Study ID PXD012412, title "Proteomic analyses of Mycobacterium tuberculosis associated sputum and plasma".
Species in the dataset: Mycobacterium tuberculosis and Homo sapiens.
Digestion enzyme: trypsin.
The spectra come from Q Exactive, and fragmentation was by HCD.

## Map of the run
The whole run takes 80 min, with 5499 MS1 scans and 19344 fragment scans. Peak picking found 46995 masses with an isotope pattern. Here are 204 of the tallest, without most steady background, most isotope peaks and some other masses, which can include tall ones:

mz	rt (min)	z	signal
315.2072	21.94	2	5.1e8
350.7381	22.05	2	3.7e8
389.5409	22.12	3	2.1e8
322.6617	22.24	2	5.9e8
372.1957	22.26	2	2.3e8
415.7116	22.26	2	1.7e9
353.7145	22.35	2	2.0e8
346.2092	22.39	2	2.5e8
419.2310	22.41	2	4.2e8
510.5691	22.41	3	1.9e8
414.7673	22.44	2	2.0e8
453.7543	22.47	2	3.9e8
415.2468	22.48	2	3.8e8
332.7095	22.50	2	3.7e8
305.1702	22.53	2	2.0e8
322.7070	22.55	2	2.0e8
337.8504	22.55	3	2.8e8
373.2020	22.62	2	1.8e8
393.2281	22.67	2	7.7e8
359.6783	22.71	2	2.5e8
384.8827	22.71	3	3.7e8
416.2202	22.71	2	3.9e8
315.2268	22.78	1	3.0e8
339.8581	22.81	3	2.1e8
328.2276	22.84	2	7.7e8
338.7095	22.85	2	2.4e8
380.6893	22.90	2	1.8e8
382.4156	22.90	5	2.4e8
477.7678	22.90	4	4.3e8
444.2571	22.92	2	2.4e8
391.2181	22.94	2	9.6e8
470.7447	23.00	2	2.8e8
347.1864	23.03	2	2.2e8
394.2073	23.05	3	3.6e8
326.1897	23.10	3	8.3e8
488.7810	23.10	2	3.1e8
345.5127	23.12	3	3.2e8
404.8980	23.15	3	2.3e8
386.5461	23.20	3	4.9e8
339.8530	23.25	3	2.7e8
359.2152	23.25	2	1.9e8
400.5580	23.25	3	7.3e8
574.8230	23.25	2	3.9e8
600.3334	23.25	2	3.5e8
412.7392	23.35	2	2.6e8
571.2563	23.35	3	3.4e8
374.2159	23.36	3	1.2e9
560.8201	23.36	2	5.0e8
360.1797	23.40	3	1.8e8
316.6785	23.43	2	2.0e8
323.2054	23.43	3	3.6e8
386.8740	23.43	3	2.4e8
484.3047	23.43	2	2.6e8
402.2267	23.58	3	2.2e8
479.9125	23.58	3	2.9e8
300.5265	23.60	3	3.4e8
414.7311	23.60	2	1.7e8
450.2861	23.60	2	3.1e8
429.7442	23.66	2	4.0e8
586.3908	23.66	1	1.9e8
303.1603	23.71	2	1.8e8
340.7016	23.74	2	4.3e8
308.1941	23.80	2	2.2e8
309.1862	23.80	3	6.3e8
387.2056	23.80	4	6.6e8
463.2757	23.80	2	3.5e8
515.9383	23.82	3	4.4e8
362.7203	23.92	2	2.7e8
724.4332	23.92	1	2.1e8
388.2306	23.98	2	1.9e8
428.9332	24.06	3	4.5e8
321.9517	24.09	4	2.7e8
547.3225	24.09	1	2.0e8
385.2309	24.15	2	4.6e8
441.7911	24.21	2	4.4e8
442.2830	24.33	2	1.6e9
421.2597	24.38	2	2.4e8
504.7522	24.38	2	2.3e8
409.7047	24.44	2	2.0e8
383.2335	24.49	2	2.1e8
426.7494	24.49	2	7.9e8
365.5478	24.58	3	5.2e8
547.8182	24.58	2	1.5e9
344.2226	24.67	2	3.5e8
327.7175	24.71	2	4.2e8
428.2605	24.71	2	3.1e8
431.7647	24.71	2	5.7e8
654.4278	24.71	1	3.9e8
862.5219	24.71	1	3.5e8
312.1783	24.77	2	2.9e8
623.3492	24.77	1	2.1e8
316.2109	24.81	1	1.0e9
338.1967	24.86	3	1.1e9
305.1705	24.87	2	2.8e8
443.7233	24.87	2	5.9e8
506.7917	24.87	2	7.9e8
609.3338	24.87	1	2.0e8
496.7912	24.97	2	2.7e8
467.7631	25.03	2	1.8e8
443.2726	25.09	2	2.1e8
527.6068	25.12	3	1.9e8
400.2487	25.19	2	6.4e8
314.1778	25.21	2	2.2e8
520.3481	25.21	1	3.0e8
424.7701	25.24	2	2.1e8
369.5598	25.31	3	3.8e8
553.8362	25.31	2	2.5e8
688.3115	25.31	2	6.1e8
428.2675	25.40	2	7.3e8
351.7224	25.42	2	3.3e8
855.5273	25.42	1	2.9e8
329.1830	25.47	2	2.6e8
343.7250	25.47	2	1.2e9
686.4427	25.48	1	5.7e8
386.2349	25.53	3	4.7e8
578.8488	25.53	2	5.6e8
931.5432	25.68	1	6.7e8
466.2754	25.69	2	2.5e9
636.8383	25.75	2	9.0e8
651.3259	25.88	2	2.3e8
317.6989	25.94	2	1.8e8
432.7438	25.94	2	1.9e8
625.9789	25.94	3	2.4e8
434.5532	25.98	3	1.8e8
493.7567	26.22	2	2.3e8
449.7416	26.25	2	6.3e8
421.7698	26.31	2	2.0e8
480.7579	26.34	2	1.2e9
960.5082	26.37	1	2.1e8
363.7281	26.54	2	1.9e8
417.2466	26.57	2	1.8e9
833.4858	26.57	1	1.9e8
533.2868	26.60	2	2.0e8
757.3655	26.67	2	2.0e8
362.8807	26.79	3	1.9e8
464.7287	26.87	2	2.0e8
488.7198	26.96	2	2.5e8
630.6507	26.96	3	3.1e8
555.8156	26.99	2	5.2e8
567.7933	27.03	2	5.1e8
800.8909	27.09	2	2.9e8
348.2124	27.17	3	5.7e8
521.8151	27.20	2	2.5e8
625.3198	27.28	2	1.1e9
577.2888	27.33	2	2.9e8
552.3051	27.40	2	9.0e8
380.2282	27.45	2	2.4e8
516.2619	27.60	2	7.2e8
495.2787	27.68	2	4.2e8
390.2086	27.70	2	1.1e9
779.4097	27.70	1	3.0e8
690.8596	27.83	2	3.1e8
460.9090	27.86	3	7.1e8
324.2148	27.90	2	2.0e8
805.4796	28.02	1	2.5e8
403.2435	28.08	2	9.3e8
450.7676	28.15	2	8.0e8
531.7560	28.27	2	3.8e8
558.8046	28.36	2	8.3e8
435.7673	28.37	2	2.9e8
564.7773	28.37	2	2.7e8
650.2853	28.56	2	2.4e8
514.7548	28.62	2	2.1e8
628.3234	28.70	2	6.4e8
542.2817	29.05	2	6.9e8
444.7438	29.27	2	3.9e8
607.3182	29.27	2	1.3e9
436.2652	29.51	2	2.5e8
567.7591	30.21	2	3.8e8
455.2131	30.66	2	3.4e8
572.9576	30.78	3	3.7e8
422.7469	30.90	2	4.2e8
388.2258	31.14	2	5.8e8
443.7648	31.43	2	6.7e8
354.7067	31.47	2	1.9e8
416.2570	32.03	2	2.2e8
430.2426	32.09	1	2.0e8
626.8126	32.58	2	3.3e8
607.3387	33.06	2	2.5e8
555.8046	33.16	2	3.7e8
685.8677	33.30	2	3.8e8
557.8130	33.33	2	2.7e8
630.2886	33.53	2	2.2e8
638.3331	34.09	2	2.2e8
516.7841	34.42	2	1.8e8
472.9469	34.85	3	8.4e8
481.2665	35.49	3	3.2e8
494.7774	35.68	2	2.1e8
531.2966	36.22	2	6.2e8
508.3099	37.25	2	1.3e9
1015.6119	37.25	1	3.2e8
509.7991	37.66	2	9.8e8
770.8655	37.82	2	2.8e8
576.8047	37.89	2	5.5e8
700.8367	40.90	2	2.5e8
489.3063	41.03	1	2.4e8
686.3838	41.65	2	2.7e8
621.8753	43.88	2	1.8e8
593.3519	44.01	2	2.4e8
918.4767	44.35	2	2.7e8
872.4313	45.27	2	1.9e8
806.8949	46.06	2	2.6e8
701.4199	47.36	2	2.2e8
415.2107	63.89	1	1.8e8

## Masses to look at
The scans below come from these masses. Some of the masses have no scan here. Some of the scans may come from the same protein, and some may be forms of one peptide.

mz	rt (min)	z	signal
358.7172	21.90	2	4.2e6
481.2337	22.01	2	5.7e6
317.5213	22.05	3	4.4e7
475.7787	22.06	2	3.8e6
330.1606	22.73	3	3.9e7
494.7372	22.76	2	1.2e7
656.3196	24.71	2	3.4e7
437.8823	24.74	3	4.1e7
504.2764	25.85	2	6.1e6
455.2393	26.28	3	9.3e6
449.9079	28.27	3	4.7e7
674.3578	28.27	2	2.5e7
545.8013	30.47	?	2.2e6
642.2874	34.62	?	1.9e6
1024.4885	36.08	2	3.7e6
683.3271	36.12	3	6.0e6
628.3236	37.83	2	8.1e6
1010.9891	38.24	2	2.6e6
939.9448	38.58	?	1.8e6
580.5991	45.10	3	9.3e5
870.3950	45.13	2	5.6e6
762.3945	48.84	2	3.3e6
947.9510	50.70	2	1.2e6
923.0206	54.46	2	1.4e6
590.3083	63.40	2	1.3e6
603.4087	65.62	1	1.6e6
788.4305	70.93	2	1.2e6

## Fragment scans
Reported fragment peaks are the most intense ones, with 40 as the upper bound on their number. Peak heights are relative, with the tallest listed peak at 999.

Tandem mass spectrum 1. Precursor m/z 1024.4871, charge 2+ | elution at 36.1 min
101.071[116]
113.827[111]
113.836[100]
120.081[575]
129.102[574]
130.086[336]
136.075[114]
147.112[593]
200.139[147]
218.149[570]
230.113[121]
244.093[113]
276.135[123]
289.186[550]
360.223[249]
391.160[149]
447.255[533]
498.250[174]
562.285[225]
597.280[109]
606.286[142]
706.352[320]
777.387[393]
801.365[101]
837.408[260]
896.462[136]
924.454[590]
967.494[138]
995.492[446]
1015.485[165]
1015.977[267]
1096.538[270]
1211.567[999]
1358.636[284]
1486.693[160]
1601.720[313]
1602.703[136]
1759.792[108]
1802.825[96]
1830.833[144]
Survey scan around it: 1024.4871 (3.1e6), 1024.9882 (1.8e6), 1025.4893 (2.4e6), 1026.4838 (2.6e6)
Leading candidate: RLYGSEAFATDFQDSAAAK
Est. probability: 0.99
Source protein: Alpha-1-antichymotrypsin (SERPINA3, P01011)
Assignments: 101.071 (Imm-Q); 120.081 (Imm-F); 129.102 (y1-H2O); 130.086 (y1-NH3); 136.075 (Imm-Y); 147.112 (y1); 200.139 (y2-H2O); 218.149 (y2); 230.113 (internal SAA); 244.093 (internal QD); 276.135 (internal FQ); 289.186 (y3); 360.223 (y4); 391.160 (internal DFQ); 447.255 (y5); 498.250 (b9^2); 562.285 (y6); 597.280 (b11-H2O^2); 606.286 (b11^2); 706.352 (b6); 777.387 (b7); 801.365 (b14^2); 837.408 (y8); 896.462 (a8); 924.454 (b8); 967.494 (a9); 995.492 (b9); 1015.485 (precursor-H2O^2); 1015.977 (precursor-NH3^2); 1096.538 (b10); 1211.567 (b11); 1358.636 (b12); 1486.693 (b13); 1601.720 (b14); 1759.792 (b16); 1802.825 (a17); 1830.833 (b17)

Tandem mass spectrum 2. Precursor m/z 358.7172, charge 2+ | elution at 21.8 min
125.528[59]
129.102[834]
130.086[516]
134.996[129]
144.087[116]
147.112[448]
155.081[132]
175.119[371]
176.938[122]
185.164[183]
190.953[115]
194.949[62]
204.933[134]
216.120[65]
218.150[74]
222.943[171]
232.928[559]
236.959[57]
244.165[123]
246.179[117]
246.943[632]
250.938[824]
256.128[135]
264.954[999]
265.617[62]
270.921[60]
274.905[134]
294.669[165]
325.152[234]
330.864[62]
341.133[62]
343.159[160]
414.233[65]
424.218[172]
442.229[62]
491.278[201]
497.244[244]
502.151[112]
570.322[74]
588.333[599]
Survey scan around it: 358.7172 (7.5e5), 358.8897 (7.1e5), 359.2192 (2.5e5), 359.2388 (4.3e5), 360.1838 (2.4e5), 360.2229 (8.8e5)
Leading candidate: KPGTSVK
Est. probability: 0.95
Source protein: Immunoglobulin heavy variable 1-58 (IGHV1-58, A0A0C4DH39)
Assignments: 129.102 (y1-H2O); 130.086 (y1-NH3); 147.112 (y1); 246.179 (y2); 256.128 (internal PGT); 294.669 (y6^2); 343.159 (internal PGTS); 442.229 (internal PGTSV); 491.278 (y5); 570.322 (b6); 588.333 (y6)

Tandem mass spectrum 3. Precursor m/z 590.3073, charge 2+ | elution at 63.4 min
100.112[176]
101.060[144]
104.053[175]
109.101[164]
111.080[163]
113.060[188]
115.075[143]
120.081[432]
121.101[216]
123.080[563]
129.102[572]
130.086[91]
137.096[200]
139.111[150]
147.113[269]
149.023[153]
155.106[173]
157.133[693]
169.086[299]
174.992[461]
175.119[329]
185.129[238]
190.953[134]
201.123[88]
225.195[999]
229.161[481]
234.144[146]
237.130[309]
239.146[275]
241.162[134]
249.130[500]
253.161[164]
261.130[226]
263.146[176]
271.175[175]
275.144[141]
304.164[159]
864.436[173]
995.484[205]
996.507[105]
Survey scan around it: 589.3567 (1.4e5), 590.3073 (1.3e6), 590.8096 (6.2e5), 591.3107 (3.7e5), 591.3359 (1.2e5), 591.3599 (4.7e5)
Leading candidate: AIMEKLEMSK
Est. probability: 0.99
Source protein: Plasma protease C1 inhibitor (SERPING1, P05155)
Assignments: 104.053 (Imm-M); 129.102 (y1-H2O); 130.086 (y1-NH3); 147.113 (y1); 157.133 (a2); 185.129 (b2); 234.144 (y2); 304.164 (y5^2); 864.436 (y7); 995.484 (y8)

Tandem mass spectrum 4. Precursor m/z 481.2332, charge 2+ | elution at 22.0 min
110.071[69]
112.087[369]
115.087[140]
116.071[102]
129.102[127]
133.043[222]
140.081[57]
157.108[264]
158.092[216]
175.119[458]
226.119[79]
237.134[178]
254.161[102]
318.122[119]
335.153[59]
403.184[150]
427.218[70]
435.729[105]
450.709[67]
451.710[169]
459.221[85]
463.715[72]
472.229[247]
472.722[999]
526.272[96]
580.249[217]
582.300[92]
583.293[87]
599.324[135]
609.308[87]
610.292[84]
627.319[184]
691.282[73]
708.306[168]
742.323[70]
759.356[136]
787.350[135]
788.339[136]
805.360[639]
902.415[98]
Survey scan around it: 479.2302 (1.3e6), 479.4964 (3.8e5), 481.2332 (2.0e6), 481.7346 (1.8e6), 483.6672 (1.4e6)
Leading candidate: RPQGSTC(+57.02)R
Est. probability: 0.99
Source protein: Complement C2 (C2, P06681)
Assignments: 112.087 (Imm-R-NH3); 133.043 (Imm-C(cam)); 157.108 (y1-H2O); 158.092 (y1-NH3); 175.119 (y1); 226.119 (internal PQ); 237.134 (b2-NH3); 254.161 (b2); 318.122 (y2-NH3); 335.153 (y2); 403.184 (y7^2); 472.229 (precursor-H2O^2); 472.722 (precursor-NH3^2); 526.272 (b5); 580.249 (y5); 599.324 (a6); 609.308 (b6-H2O); 610.292 (b6-NH3); 627.319 (b6); 691.282 (y6-NH3); 708.306 (y6); 759.356 (a7); 787.350 (b7); 788.339 (y7-NH3); 805.360 (y7)

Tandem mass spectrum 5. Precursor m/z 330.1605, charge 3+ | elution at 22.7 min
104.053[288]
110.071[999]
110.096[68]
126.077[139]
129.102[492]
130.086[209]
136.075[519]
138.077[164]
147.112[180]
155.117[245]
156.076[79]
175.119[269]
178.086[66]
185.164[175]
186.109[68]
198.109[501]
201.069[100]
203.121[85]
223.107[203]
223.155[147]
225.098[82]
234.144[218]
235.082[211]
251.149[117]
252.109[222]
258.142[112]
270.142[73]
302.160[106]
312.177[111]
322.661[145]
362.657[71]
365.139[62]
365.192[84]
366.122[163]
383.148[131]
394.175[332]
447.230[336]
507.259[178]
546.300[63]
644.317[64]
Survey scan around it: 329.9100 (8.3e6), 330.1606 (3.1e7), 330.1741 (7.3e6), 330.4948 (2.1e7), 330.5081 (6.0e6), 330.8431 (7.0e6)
Leading candidate: VMNHIC(+57.02)SK
Est. probability: 0.99
Source protein: Afamin (AFM, P43652)
Assignments: 104.053 (Imm-M); 110.071 (Imm-H); 129.102 (y1-H2O); 130.086 (y1-NH3); 147.112 (y1); 203.121 (a2); 234.144 (y2); 322.661 (y5^2); 365.192 (internal NHI); 383.148 (internal MNH); 394.175 (y3); 507.259 (y4); 644.317 (y5)

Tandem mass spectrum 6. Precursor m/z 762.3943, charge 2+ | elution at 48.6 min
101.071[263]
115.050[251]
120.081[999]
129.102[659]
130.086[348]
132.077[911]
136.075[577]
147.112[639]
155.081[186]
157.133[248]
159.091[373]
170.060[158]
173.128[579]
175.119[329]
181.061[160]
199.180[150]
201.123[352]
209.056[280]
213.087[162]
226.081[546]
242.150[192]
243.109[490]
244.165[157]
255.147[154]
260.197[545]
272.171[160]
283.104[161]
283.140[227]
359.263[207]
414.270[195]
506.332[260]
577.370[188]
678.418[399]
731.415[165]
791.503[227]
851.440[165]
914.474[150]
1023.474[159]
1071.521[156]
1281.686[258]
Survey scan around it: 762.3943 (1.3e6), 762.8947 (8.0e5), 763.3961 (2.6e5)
Leading candidate: NQGNTW(+31.99)LTAFVLK
Est. probability: 0.85
Source protein: Alpha-2-macroglobulin (A2M, P01023) (or a close relative)
Assignments: 101.071 (Imm-Q); 120.081 (Imm-F); 129.102 (y1-H2O); 130.086 (y1-NH3); 147.112 (y1); 159.091 (Imm-W); 226.081 (b2-NH3); 243.109 (b2); 260.197 (y2); 283.104 (b3-NH3); 359.263 (y3); 506.332 (y4); 577.370 (y5); 678.418 (y6); 791.503 (y7); 1281.686 (y11)

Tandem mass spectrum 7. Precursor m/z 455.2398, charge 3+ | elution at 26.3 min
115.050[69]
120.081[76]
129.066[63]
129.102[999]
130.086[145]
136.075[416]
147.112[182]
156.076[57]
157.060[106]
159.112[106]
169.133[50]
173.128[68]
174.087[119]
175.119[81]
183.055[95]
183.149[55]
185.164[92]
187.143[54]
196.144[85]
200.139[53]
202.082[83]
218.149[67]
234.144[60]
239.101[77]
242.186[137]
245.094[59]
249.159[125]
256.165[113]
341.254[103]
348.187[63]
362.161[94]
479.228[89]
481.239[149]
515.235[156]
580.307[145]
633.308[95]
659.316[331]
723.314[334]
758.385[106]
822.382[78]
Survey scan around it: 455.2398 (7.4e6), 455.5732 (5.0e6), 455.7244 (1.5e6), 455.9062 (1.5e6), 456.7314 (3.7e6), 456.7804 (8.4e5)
Leading candidate: NSVIKVPM(+15.99)MNSK
Est. probability: 0.90
Could also be: NSVIKVPMM(+15.99)NSK (confidence 0.05)
Source protein: Plasma protease C1 inhibitor (SERPING1, P05155)
Assignments (first sequence): 129.102 (y1-H2O); 130.086 (y1-NH3); 147.112 (y1); 174.087 (a2); 202.082 (b2); 234.144 (y2); 341.254 (internal VIK); 348.187 (y3); 362.161 (y6^2); 479.228 (y4); 659.316 (y6-CH4SO); 723.314 (y6); 758.385 (y7-CH4SO); 822.382 (y7)

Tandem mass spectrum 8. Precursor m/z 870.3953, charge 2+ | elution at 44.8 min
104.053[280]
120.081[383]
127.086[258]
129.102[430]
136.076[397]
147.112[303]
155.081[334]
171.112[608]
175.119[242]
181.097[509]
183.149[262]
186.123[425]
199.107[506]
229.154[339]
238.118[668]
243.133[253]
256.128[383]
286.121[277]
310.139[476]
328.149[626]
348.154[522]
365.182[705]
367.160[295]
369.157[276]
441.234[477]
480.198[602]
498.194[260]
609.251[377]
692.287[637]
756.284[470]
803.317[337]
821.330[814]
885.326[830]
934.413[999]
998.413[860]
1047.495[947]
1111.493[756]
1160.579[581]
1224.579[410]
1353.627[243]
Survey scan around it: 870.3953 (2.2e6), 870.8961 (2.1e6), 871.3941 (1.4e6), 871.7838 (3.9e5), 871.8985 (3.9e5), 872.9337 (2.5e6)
Leading candidate: MGPTELLIEM(+15.99)EDW(+31.99)K
Est. probability: 0.90
Source protein: Fibrinogen beta chain (FGB, P02675)
Assignments: 104.053 (Imm-M); 129.102 (y1-H2O); 147.112 (y1); 238.118 (internal GPT-H2O); 256.128 (internal GPT); 286.121 (b3); 310.139 (internal PTE-H2O); 328.149 (internal PTE); 348.154 (y2-NH3); 365.182 (y2); 369.157 (b4-H2O); 441.234 (internal PTEL); 609.251 (y4); 692.287 (y5-CH4SO); 756.284 (y5); 821.330 (y6-CH4SO); 885.326 (y6); 934.413 (y7-CH4SO); 998.413 (y7); 1047.495 (y8-CH4SO); 1111.493 (y8); 1160.579 (y9-CH4SO); 1224.579 (y9); 1353.627 (y10)

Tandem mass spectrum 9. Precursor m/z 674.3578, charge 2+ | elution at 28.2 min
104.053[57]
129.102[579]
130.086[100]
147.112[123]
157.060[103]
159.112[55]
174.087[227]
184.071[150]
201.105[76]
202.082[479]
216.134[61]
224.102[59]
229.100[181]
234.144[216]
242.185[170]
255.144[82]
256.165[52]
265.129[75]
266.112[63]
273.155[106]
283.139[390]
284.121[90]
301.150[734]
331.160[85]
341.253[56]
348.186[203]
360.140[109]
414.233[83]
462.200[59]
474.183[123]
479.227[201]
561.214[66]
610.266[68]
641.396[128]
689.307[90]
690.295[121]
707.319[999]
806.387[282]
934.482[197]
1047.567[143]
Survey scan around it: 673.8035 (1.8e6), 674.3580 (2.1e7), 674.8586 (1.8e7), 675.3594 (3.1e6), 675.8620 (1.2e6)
Against scan 7, this peptide measures about 16.00 Da lighter. Shared peaks include scan 7's b2, y1, y2, y3 and y4. Moved by the same mass: scan 7's y6 to 707.319, y7 to 806.387.
Leading candidate: NSVIKVPMMNSK
Est. probability: 0.99
Source protein: Plasma protease C1 inhibitor (SERPING1, P05155)
Assignments: 104.053 (Imm-M); 129.102 (y1-H2O); 130.086 (y1-NH3); 147.112 (y1); 174.087 (a2); 184.071 (b2-H2O); 201.105 (internal PM-CO); 202.082 (b2); 216.134 (y2-H2O); 229.100 (internal PM); 234.144 (y2); 242.185 (internal IK); 273.155 (a3); 283.139 (b3-H2O); 284.121 (b3-NH3); 301.150 (b3); 331.160 (y3-NH3); 341.253 (internal VIK); 348.186 (y3); 360.140 (internal PMM); 414.233 (b4); 462.200 (y4-NH3); 474.183 (internal PMMN); 479.227 (y4); 561.214 (internal PMMNS); 610.266 (y5); 641.396 (b6); 689.307 (y6-H2O); 690.295 (y6-NH3); 707.319 (y6); 806.387 (y7); 934.482 (y8); 1047.567 (y9)

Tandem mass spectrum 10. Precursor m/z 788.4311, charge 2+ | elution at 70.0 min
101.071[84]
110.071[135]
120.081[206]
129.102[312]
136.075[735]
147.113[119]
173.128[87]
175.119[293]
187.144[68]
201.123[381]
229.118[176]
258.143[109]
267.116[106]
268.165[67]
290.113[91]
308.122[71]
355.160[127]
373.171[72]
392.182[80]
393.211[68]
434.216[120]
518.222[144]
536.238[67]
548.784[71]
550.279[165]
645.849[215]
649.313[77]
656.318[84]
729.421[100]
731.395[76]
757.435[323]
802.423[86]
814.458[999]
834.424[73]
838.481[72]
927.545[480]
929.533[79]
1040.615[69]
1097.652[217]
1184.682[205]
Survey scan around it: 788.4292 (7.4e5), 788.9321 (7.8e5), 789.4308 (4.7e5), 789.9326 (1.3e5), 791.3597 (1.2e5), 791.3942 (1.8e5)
Leading candidate: DLYSGLIGPLIVC(+57.02)R
Est. probability: 0.99
Source protein: Ceruloplasmin (CP, P00450)
Assignments: 136.075 (Imm-Y); 175.119 (y1); 201.123 (a2); 229.118 (b2); 258.143 (internal SGL); 268.165 (internal IGP); 290.113 (internal YSG-H2O); 308.122 (internal YSG); 392.182 (b3); 434.216 (y3); 518.222 (b5-H2O); 536.238 (b5); 649.313 (b6); 757.435 (y6); 814.458 (y7); 927.545 (y8); 1040.615 (y9); 1097.652 (y10); 1184.682 (y11)

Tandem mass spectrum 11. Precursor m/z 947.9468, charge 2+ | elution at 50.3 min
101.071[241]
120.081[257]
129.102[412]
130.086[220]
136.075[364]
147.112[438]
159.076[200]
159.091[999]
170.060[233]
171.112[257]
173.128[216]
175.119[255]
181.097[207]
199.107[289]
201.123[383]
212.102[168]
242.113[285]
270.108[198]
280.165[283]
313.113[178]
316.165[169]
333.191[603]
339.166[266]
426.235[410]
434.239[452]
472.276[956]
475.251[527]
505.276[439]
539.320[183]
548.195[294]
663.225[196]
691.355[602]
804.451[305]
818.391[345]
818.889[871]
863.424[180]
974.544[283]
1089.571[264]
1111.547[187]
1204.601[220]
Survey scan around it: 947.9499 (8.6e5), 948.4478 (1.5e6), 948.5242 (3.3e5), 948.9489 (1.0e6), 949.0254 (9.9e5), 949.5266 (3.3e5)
Leading candidate: ASTPNGYDN(+0.98)GIIWATWK
Est. probability: 0.99
Source protein: Fibrinogen gamma chain (FGG, P02679)
Assignments: 129.102 (y1-H2O); 130.086 (y1-NH3); 136.075 (Imm-Y); 147.112 (y1); 159.076 (b2); 159.091 (Imm-W); 171.112 (internal GI); 181.097 (internal TP-H2O); 199.107 (internal TP); 212.102 (internal PN); 242.113 (b3-H2O); 316.165 (y2-NH3); 333.191 (y2); 339.166 (b4-H2O); 434.239 (y3); 505.276 (y4); 691.355 (y5); 818.391 (y14^2); 974.544 (y8); 1089.571 (y9); 1204.601 (y10)

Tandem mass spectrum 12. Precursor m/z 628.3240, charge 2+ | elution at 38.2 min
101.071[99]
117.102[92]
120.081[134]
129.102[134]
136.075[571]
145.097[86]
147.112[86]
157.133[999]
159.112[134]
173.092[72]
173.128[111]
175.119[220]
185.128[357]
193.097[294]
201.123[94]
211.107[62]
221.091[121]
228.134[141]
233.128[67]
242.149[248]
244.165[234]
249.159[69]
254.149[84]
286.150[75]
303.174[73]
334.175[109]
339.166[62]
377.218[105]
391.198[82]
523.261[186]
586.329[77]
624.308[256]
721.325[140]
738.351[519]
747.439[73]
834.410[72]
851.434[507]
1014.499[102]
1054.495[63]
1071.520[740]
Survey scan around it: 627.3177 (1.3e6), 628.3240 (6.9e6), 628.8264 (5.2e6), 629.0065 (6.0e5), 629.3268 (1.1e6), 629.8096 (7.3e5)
Leading candidate: AIGYLNTGYQR
Est. probability: 0.99
Source protein: Alpha-2-macroglobulin (A2M, P01023)
Assignments: 101.071 (Imm-Q); 136.075 (Imm-Y); 157.133 (a2); 175.119 (y1); 185.128 (b2); 193.097 (internal GY-CO); 221.091 (internal GY); 228.134 (internal LN); 242.149 (b3); 286.150 (y2-NH3); 303.174 (y2); 334.175 (internal IGY); 391.198 (internal YLN); 523.261 (y4); 624.308 (y5); 721.325 (y6-NH3); 738.351 (y6); 834.410 (y7-NH3); 851.434 (y7); 1014.499 (y8); 1054.495 (y9-NH3); 1071.520 (y9)

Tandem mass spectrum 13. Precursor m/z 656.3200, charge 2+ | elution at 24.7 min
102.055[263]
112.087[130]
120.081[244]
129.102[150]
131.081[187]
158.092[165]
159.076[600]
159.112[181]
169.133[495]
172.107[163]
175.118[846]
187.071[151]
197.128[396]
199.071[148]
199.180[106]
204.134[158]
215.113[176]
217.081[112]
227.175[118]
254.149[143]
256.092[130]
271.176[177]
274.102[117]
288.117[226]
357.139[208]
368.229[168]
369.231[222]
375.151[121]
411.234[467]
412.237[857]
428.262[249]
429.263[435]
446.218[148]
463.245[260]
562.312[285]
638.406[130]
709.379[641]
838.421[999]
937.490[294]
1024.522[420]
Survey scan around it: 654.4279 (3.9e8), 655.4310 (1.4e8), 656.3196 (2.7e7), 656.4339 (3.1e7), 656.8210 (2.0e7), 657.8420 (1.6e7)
Leading candidate: TGESVEFVC(+57.02)KR
Est. probability: 0.99
Source protein: Complement factor H (CFH, P08603)
Assignments: 102.055 (Imm-E); 112.087 (Imm-R-NH3); 120.081 (Imm-F); 131.081 (a2); 158.092 (y1-NH3); 159.076 (b2); 175.118 (y1); 187.071 (internal GE); 199.071 (internal ES-H2O); 217.081 (internal ES); 256.092 (internal GES-H2O); 274.102 (internal GES); 288.117 (b3); 357.139 (b4-H2O); 375.151 (b4); 446.218 (y3-NH3); 463.245 (y3); 562.312 (y4); 709.379 (y5); 838.421 (y6); 937.490 (y7); 1024.522 (y8)

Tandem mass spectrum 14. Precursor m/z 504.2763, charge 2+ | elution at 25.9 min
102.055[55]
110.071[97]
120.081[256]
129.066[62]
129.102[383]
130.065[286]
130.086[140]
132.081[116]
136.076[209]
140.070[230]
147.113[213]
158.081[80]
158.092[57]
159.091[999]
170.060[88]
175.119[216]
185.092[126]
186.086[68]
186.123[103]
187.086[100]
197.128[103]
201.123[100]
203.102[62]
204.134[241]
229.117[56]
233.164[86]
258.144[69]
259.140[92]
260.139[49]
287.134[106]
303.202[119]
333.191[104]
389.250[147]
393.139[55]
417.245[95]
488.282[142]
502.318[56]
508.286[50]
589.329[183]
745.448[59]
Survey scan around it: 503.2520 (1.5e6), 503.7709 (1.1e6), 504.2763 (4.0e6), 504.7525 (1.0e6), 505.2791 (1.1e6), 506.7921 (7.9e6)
Leading candidate: unknown

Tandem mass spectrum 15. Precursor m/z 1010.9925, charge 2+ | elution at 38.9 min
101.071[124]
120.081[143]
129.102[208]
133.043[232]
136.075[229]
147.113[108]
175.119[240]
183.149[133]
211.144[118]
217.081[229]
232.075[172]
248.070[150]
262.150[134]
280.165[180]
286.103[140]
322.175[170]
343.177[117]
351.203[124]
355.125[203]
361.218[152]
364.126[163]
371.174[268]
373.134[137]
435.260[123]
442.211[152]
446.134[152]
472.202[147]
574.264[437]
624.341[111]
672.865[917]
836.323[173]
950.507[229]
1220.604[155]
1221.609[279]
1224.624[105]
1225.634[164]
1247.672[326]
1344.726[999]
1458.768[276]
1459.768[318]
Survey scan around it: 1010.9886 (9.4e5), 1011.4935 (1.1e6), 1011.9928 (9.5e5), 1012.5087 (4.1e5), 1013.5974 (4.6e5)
Leading candidate: DTSC(+57.02)VNPPTVQNAYIVSR
Est. probability: 0.90
Source protein: Complement factor H (CFH, P08603)
Assignments: 101.071 (Imm-Q); 133.043 (Imm-C(cam)); 136.075 (Imm-Y); 175.119 (y1); 217.081 (b2); 248.070 (internal SC(+57.02)); 262.150 (y2); 286.103 (b3-H2O); 361.218 (y3); 446.134 (b4-H2O); 624.341 (y11^2); 672.865 (y12^2); 950.507 (y8); 1247.672 (y11); 1344.726 (y12); 1458.768 (y13); 1459.768 (y13 13C)

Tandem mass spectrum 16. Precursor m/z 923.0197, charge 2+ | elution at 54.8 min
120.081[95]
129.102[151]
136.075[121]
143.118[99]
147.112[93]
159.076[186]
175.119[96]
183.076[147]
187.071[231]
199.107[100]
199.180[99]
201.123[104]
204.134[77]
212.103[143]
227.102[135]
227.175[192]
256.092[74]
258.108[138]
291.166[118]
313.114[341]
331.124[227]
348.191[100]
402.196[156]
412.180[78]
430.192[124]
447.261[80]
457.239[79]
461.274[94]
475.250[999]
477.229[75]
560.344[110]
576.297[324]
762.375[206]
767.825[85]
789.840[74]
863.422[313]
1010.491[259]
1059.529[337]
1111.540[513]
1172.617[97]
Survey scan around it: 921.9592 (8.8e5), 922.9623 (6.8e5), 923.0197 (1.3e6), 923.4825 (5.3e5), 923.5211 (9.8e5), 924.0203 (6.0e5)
Leading candidate: LLIYAVLPTGDVIGDSAK
Est. probability: 0.90
Source protein: Alpha-2-macroglobulin (A2M, P01023)
Assignments: 129.102 (y1-H2O); 136.075 (Imm-Y); 147.112 (y1); 199.180 (a2); 201.123 (y2-NH3); 227.175 (b2); 402.196 (y4-H2O); 477.229 (y5); 1059.529 (y11); 1172.617 (y12)

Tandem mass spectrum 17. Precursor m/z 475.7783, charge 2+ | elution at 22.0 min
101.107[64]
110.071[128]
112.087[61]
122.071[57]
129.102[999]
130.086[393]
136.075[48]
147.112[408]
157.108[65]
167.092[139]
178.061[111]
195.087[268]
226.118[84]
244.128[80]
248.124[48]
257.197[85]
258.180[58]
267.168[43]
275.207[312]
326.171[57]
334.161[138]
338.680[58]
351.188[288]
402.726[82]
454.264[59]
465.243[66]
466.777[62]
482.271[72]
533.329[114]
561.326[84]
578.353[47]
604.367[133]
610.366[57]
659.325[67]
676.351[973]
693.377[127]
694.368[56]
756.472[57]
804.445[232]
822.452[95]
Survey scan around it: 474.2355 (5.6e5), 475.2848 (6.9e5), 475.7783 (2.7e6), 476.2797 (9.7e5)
Leading candidate: GHRPLDKK
Est. probability: 0.99
Source protein: Fibrinogen beta chain (FGB, P02675)
Assignments: 101.107 (Imm-K); 110.071 (Imm-H); 112.087 (Imm-R-NH3); 129.102 (y1-H2O); 130.086 (y1-NH3); 147.112 (y1); 167.092 (a2); 195.087 (b2); 244.128 (internal DK); 257.197 (y2-H2O); 258.180 (y2-NH3); 275.207 (y2); 326.171 (internal PLD); 334.161 (b3-NH3); 338.680 (b6^2); 351.188 (b3); 402.726 (b7^2); 454.264 (internal PLDK); 466.777 (precursor-H2O^2); 482.271 (internal RPLD); 533.329 (a5); 561.326 (b5); 659.325 (b6-NH3); 676.351 (b6); 756.472 (y6); 804.445 (b7)

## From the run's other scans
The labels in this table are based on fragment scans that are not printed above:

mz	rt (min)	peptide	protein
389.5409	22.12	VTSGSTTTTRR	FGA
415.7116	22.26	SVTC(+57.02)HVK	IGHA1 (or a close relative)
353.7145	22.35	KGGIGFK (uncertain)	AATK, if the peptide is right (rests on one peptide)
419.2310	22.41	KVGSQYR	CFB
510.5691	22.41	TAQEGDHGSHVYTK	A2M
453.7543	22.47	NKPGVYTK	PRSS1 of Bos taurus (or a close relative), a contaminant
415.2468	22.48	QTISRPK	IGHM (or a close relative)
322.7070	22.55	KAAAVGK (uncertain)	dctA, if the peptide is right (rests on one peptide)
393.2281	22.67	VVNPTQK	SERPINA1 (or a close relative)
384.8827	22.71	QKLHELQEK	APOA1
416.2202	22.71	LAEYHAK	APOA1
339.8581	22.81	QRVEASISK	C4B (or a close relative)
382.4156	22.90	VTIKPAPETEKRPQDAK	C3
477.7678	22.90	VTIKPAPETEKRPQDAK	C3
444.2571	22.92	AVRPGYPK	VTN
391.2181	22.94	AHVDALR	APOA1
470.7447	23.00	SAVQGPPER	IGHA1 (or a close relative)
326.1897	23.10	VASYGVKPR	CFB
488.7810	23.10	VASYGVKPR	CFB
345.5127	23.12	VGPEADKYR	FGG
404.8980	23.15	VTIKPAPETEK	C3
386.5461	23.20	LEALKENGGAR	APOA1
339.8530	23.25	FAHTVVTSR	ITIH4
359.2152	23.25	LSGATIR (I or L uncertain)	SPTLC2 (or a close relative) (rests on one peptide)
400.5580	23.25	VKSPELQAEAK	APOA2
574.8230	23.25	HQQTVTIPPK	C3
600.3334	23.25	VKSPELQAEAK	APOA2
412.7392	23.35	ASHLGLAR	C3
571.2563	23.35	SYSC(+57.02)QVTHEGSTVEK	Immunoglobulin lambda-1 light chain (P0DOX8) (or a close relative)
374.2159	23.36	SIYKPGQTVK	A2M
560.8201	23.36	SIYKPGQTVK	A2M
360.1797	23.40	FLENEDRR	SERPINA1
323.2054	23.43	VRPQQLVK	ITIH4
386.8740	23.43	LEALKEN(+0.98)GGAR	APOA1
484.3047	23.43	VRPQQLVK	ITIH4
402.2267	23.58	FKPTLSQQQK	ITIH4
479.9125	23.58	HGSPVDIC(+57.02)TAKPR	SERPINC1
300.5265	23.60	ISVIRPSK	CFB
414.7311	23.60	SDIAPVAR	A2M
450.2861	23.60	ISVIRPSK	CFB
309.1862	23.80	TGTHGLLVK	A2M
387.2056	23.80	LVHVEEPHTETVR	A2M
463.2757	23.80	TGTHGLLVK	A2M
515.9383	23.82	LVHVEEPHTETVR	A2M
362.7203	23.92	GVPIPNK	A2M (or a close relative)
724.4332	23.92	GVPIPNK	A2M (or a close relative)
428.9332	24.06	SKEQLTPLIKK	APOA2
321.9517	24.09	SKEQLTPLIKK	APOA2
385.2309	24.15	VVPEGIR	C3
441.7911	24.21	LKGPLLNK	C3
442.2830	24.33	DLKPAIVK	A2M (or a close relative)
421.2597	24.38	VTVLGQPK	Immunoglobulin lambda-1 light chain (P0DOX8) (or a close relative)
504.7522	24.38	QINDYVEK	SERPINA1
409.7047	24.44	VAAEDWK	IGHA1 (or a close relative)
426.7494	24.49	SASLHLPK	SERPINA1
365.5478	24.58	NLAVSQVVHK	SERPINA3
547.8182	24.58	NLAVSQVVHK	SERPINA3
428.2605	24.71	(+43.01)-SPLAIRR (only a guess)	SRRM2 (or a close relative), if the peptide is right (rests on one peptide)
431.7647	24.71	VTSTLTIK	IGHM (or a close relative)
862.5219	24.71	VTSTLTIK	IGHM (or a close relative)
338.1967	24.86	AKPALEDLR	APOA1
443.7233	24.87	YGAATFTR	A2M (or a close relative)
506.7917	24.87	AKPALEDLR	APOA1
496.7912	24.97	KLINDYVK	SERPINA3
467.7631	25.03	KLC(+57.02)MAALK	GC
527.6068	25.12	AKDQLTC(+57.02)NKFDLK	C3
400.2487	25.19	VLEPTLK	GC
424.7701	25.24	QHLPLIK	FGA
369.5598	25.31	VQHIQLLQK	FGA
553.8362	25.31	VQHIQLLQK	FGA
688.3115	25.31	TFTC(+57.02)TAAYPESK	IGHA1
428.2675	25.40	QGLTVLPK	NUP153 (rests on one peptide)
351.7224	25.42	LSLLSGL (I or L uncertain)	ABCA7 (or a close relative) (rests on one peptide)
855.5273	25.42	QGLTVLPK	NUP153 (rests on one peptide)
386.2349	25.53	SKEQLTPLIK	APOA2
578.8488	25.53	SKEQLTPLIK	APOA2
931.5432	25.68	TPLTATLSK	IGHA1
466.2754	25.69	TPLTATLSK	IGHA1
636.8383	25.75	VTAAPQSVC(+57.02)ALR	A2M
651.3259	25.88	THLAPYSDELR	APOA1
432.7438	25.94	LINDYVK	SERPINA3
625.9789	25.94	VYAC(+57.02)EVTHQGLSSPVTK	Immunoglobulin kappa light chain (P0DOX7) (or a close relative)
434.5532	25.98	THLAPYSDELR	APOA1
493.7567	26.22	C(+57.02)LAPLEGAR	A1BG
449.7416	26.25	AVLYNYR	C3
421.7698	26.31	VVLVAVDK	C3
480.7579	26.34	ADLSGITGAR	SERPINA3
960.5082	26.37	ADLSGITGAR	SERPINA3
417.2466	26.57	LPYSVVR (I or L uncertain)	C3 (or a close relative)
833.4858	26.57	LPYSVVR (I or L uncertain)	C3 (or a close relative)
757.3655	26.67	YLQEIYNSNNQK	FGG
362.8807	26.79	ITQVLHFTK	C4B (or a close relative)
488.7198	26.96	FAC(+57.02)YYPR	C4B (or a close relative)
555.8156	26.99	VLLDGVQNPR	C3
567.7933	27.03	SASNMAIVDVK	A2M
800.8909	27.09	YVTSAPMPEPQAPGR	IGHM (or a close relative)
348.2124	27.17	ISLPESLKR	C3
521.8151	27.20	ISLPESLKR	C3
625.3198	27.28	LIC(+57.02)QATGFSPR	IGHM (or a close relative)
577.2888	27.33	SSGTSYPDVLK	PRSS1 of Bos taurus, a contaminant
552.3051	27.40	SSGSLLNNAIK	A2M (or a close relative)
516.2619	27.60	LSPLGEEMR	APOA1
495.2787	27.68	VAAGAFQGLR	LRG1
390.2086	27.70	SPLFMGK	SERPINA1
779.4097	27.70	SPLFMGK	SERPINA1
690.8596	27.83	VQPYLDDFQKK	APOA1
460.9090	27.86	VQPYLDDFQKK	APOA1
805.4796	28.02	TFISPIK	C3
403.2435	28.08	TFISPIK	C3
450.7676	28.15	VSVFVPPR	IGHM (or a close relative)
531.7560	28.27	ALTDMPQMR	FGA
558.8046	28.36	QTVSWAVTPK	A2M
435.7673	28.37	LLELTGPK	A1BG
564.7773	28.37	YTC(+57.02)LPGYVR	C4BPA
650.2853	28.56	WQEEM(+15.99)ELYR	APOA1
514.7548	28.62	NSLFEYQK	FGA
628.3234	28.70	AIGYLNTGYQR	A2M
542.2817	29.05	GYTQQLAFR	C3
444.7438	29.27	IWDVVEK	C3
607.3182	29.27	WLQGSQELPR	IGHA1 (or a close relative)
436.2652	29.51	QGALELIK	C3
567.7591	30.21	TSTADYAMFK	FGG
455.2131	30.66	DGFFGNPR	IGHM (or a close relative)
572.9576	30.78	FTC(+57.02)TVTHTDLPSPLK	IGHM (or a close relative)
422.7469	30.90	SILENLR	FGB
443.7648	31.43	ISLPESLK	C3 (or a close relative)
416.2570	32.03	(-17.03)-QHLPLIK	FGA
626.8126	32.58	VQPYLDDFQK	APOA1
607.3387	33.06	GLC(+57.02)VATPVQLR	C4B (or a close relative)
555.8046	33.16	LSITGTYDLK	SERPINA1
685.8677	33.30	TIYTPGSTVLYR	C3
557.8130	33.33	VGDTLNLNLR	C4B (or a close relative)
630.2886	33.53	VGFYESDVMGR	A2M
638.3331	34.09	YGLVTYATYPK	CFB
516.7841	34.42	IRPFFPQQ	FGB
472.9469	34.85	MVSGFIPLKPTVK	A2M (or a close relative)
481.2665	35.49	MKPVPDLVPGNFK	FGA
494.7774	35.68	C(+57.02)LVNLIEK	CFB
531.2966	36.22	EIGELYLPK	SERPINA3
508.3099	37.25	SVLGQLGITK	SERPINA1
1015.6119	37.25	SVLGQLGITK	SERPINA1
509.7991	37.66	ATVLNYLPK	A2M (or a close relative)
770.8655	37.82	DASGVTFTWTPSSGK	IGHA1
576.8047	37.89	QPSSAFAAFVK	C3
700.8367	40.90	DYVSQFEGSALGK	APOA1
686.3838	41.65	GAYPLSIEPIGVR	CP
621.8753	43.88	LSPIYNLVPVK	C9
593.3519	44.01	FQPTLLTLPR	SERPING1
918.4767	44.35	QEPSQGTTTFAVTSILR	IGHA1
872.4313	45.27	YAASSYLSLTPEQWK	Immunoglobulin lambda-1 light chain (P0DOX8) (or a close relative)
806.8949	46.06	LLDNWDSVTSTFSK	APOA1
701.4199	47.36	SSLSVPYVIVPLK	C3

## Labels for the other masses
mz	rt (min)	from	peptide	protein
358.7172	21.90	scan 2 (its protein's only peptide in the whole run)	KPGTSVK	IGHV1-58 (rests on one peptide)
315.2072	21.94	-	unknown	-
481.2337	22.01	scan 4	RPQGSTC(+57.02)R	C2
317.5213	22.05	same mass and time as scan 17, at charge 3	GHRPLDKK	FGB
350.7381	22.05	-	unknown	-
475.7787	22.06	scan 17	GHRPLDKK	FGB
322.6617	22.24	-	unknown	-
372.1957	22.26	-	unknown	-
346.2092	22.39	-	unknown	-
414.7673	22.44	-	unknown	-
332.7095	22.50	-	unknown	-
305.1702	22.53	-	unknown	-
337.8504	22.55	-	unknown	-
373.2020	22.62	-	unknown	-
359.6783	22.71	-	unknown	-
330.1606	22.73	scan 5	VMNHIC(+57.02)SK	AFM
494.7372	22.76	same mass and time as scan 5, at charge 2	VMNHIC(+57.02)SK	AFM
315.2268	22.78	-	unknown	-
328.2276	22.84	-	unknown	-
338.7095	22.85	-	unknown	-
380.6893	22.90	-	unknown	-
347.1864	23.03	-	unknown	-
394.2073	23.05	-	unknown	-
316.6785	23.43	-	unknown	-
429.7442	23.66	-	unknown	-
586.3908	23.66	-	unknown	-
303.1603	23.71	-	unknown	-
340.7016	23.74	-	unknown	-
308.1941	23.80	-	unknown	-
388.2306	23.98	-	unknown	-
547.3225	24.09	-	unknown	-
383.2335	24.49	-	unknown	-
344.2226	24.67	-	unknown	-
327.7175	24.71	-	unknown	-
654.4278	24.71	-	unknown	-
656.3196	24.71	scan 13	TGESVEFVC(+57.02)KR	CFH
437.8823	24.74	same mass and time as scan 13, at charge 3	TGESVEFVC(+57.02)KR	CFH
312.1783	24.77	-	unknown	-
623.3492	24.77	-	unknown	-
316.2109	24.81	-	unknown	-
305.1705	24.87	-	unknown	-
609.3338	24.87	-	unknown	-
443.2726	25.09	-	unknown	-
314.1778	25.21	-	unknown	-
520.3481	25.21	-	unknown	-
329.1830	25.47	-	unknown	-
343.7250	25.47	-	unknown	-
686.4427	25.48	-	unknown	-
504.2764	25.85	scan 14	unknown	-
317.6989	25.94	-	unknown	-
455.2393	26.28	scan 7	NSVIKVPM(+15.99)MNSK (site uncertain)	SERPING1
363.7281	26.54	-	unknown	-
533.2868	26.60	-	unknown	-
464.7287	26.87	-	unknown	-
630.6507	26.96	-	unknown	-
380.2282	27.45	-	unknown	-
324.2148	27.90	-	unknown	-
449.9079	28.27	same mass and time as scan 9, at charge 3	NSVIKVPMMNSK	SERPING1
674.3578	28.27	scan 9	NSVIKVPMMNSK	SERPING1
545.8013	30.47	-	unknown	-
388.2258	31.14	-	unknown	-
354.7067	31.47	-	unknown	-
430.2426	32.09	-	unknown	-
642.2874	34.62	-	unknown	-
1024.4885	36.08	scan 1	RLYGSEAFATDFQDSAAAK	SERPINA3
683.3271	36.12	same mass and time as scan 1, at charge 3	RLYGSEAFATDFQDSAAAK	SERPINA3
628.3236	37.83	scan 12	AIGYLNTGYQR	A2M
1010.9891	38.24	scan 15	DTSC(+57.02)VNPPTVQNAYIVSR	CFH
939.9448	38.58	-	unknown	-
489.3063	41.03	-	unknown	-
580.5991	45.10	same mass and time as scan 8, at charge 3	MGPTELLIEM(+15.99)EDW(+31.99)K	FGB
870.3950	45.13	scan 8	MGPTELLIEM(+15.99)EDW(+31.99)K	FGB
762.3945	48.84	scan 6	NQGNTW(+31.99)LTAFVLK	A2M (or a close relative)
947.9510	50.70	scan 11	ASTPNGYDN(+0.98)GIIWATWK	FGG
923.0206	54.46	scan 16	LLIYAVLPTGDVIGDSAK	A2M
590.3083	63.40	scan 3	AIMEKLEMSK	SERPING1
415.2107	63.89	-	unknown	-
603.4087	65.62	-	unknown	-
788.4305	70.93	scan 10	DLYSGLIGPLIVC(+57.02)R	CP

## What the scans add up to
- Scans 3, 7 and 9: 2 peptides of Plasma protease C1 inhibitor (SERPING1, P05155). These scans cover residues 317-328 and 381-390 of its 500 residues.
- Scans 6, 12 and 16: 3 peptides of Alpha-2-macroglobulin (A2M, P01023). These scans cover residues 540-557, 1004-1014 and 1035-1047 of its 1474 residues. 1 of the peptides could also come from a close relative.
- Scans 8 and 17: 2 peptides of Fibrinogen beta chain (FGB, P02675). These scans cover residues 45-52 and 335-348 of its 491 residues.
- Scans 13 and 15: 2 peptides of Complement factor H (CFH, P08603). These scans cover residues 1045-1062 and 1193-1203 of its 1231 residues.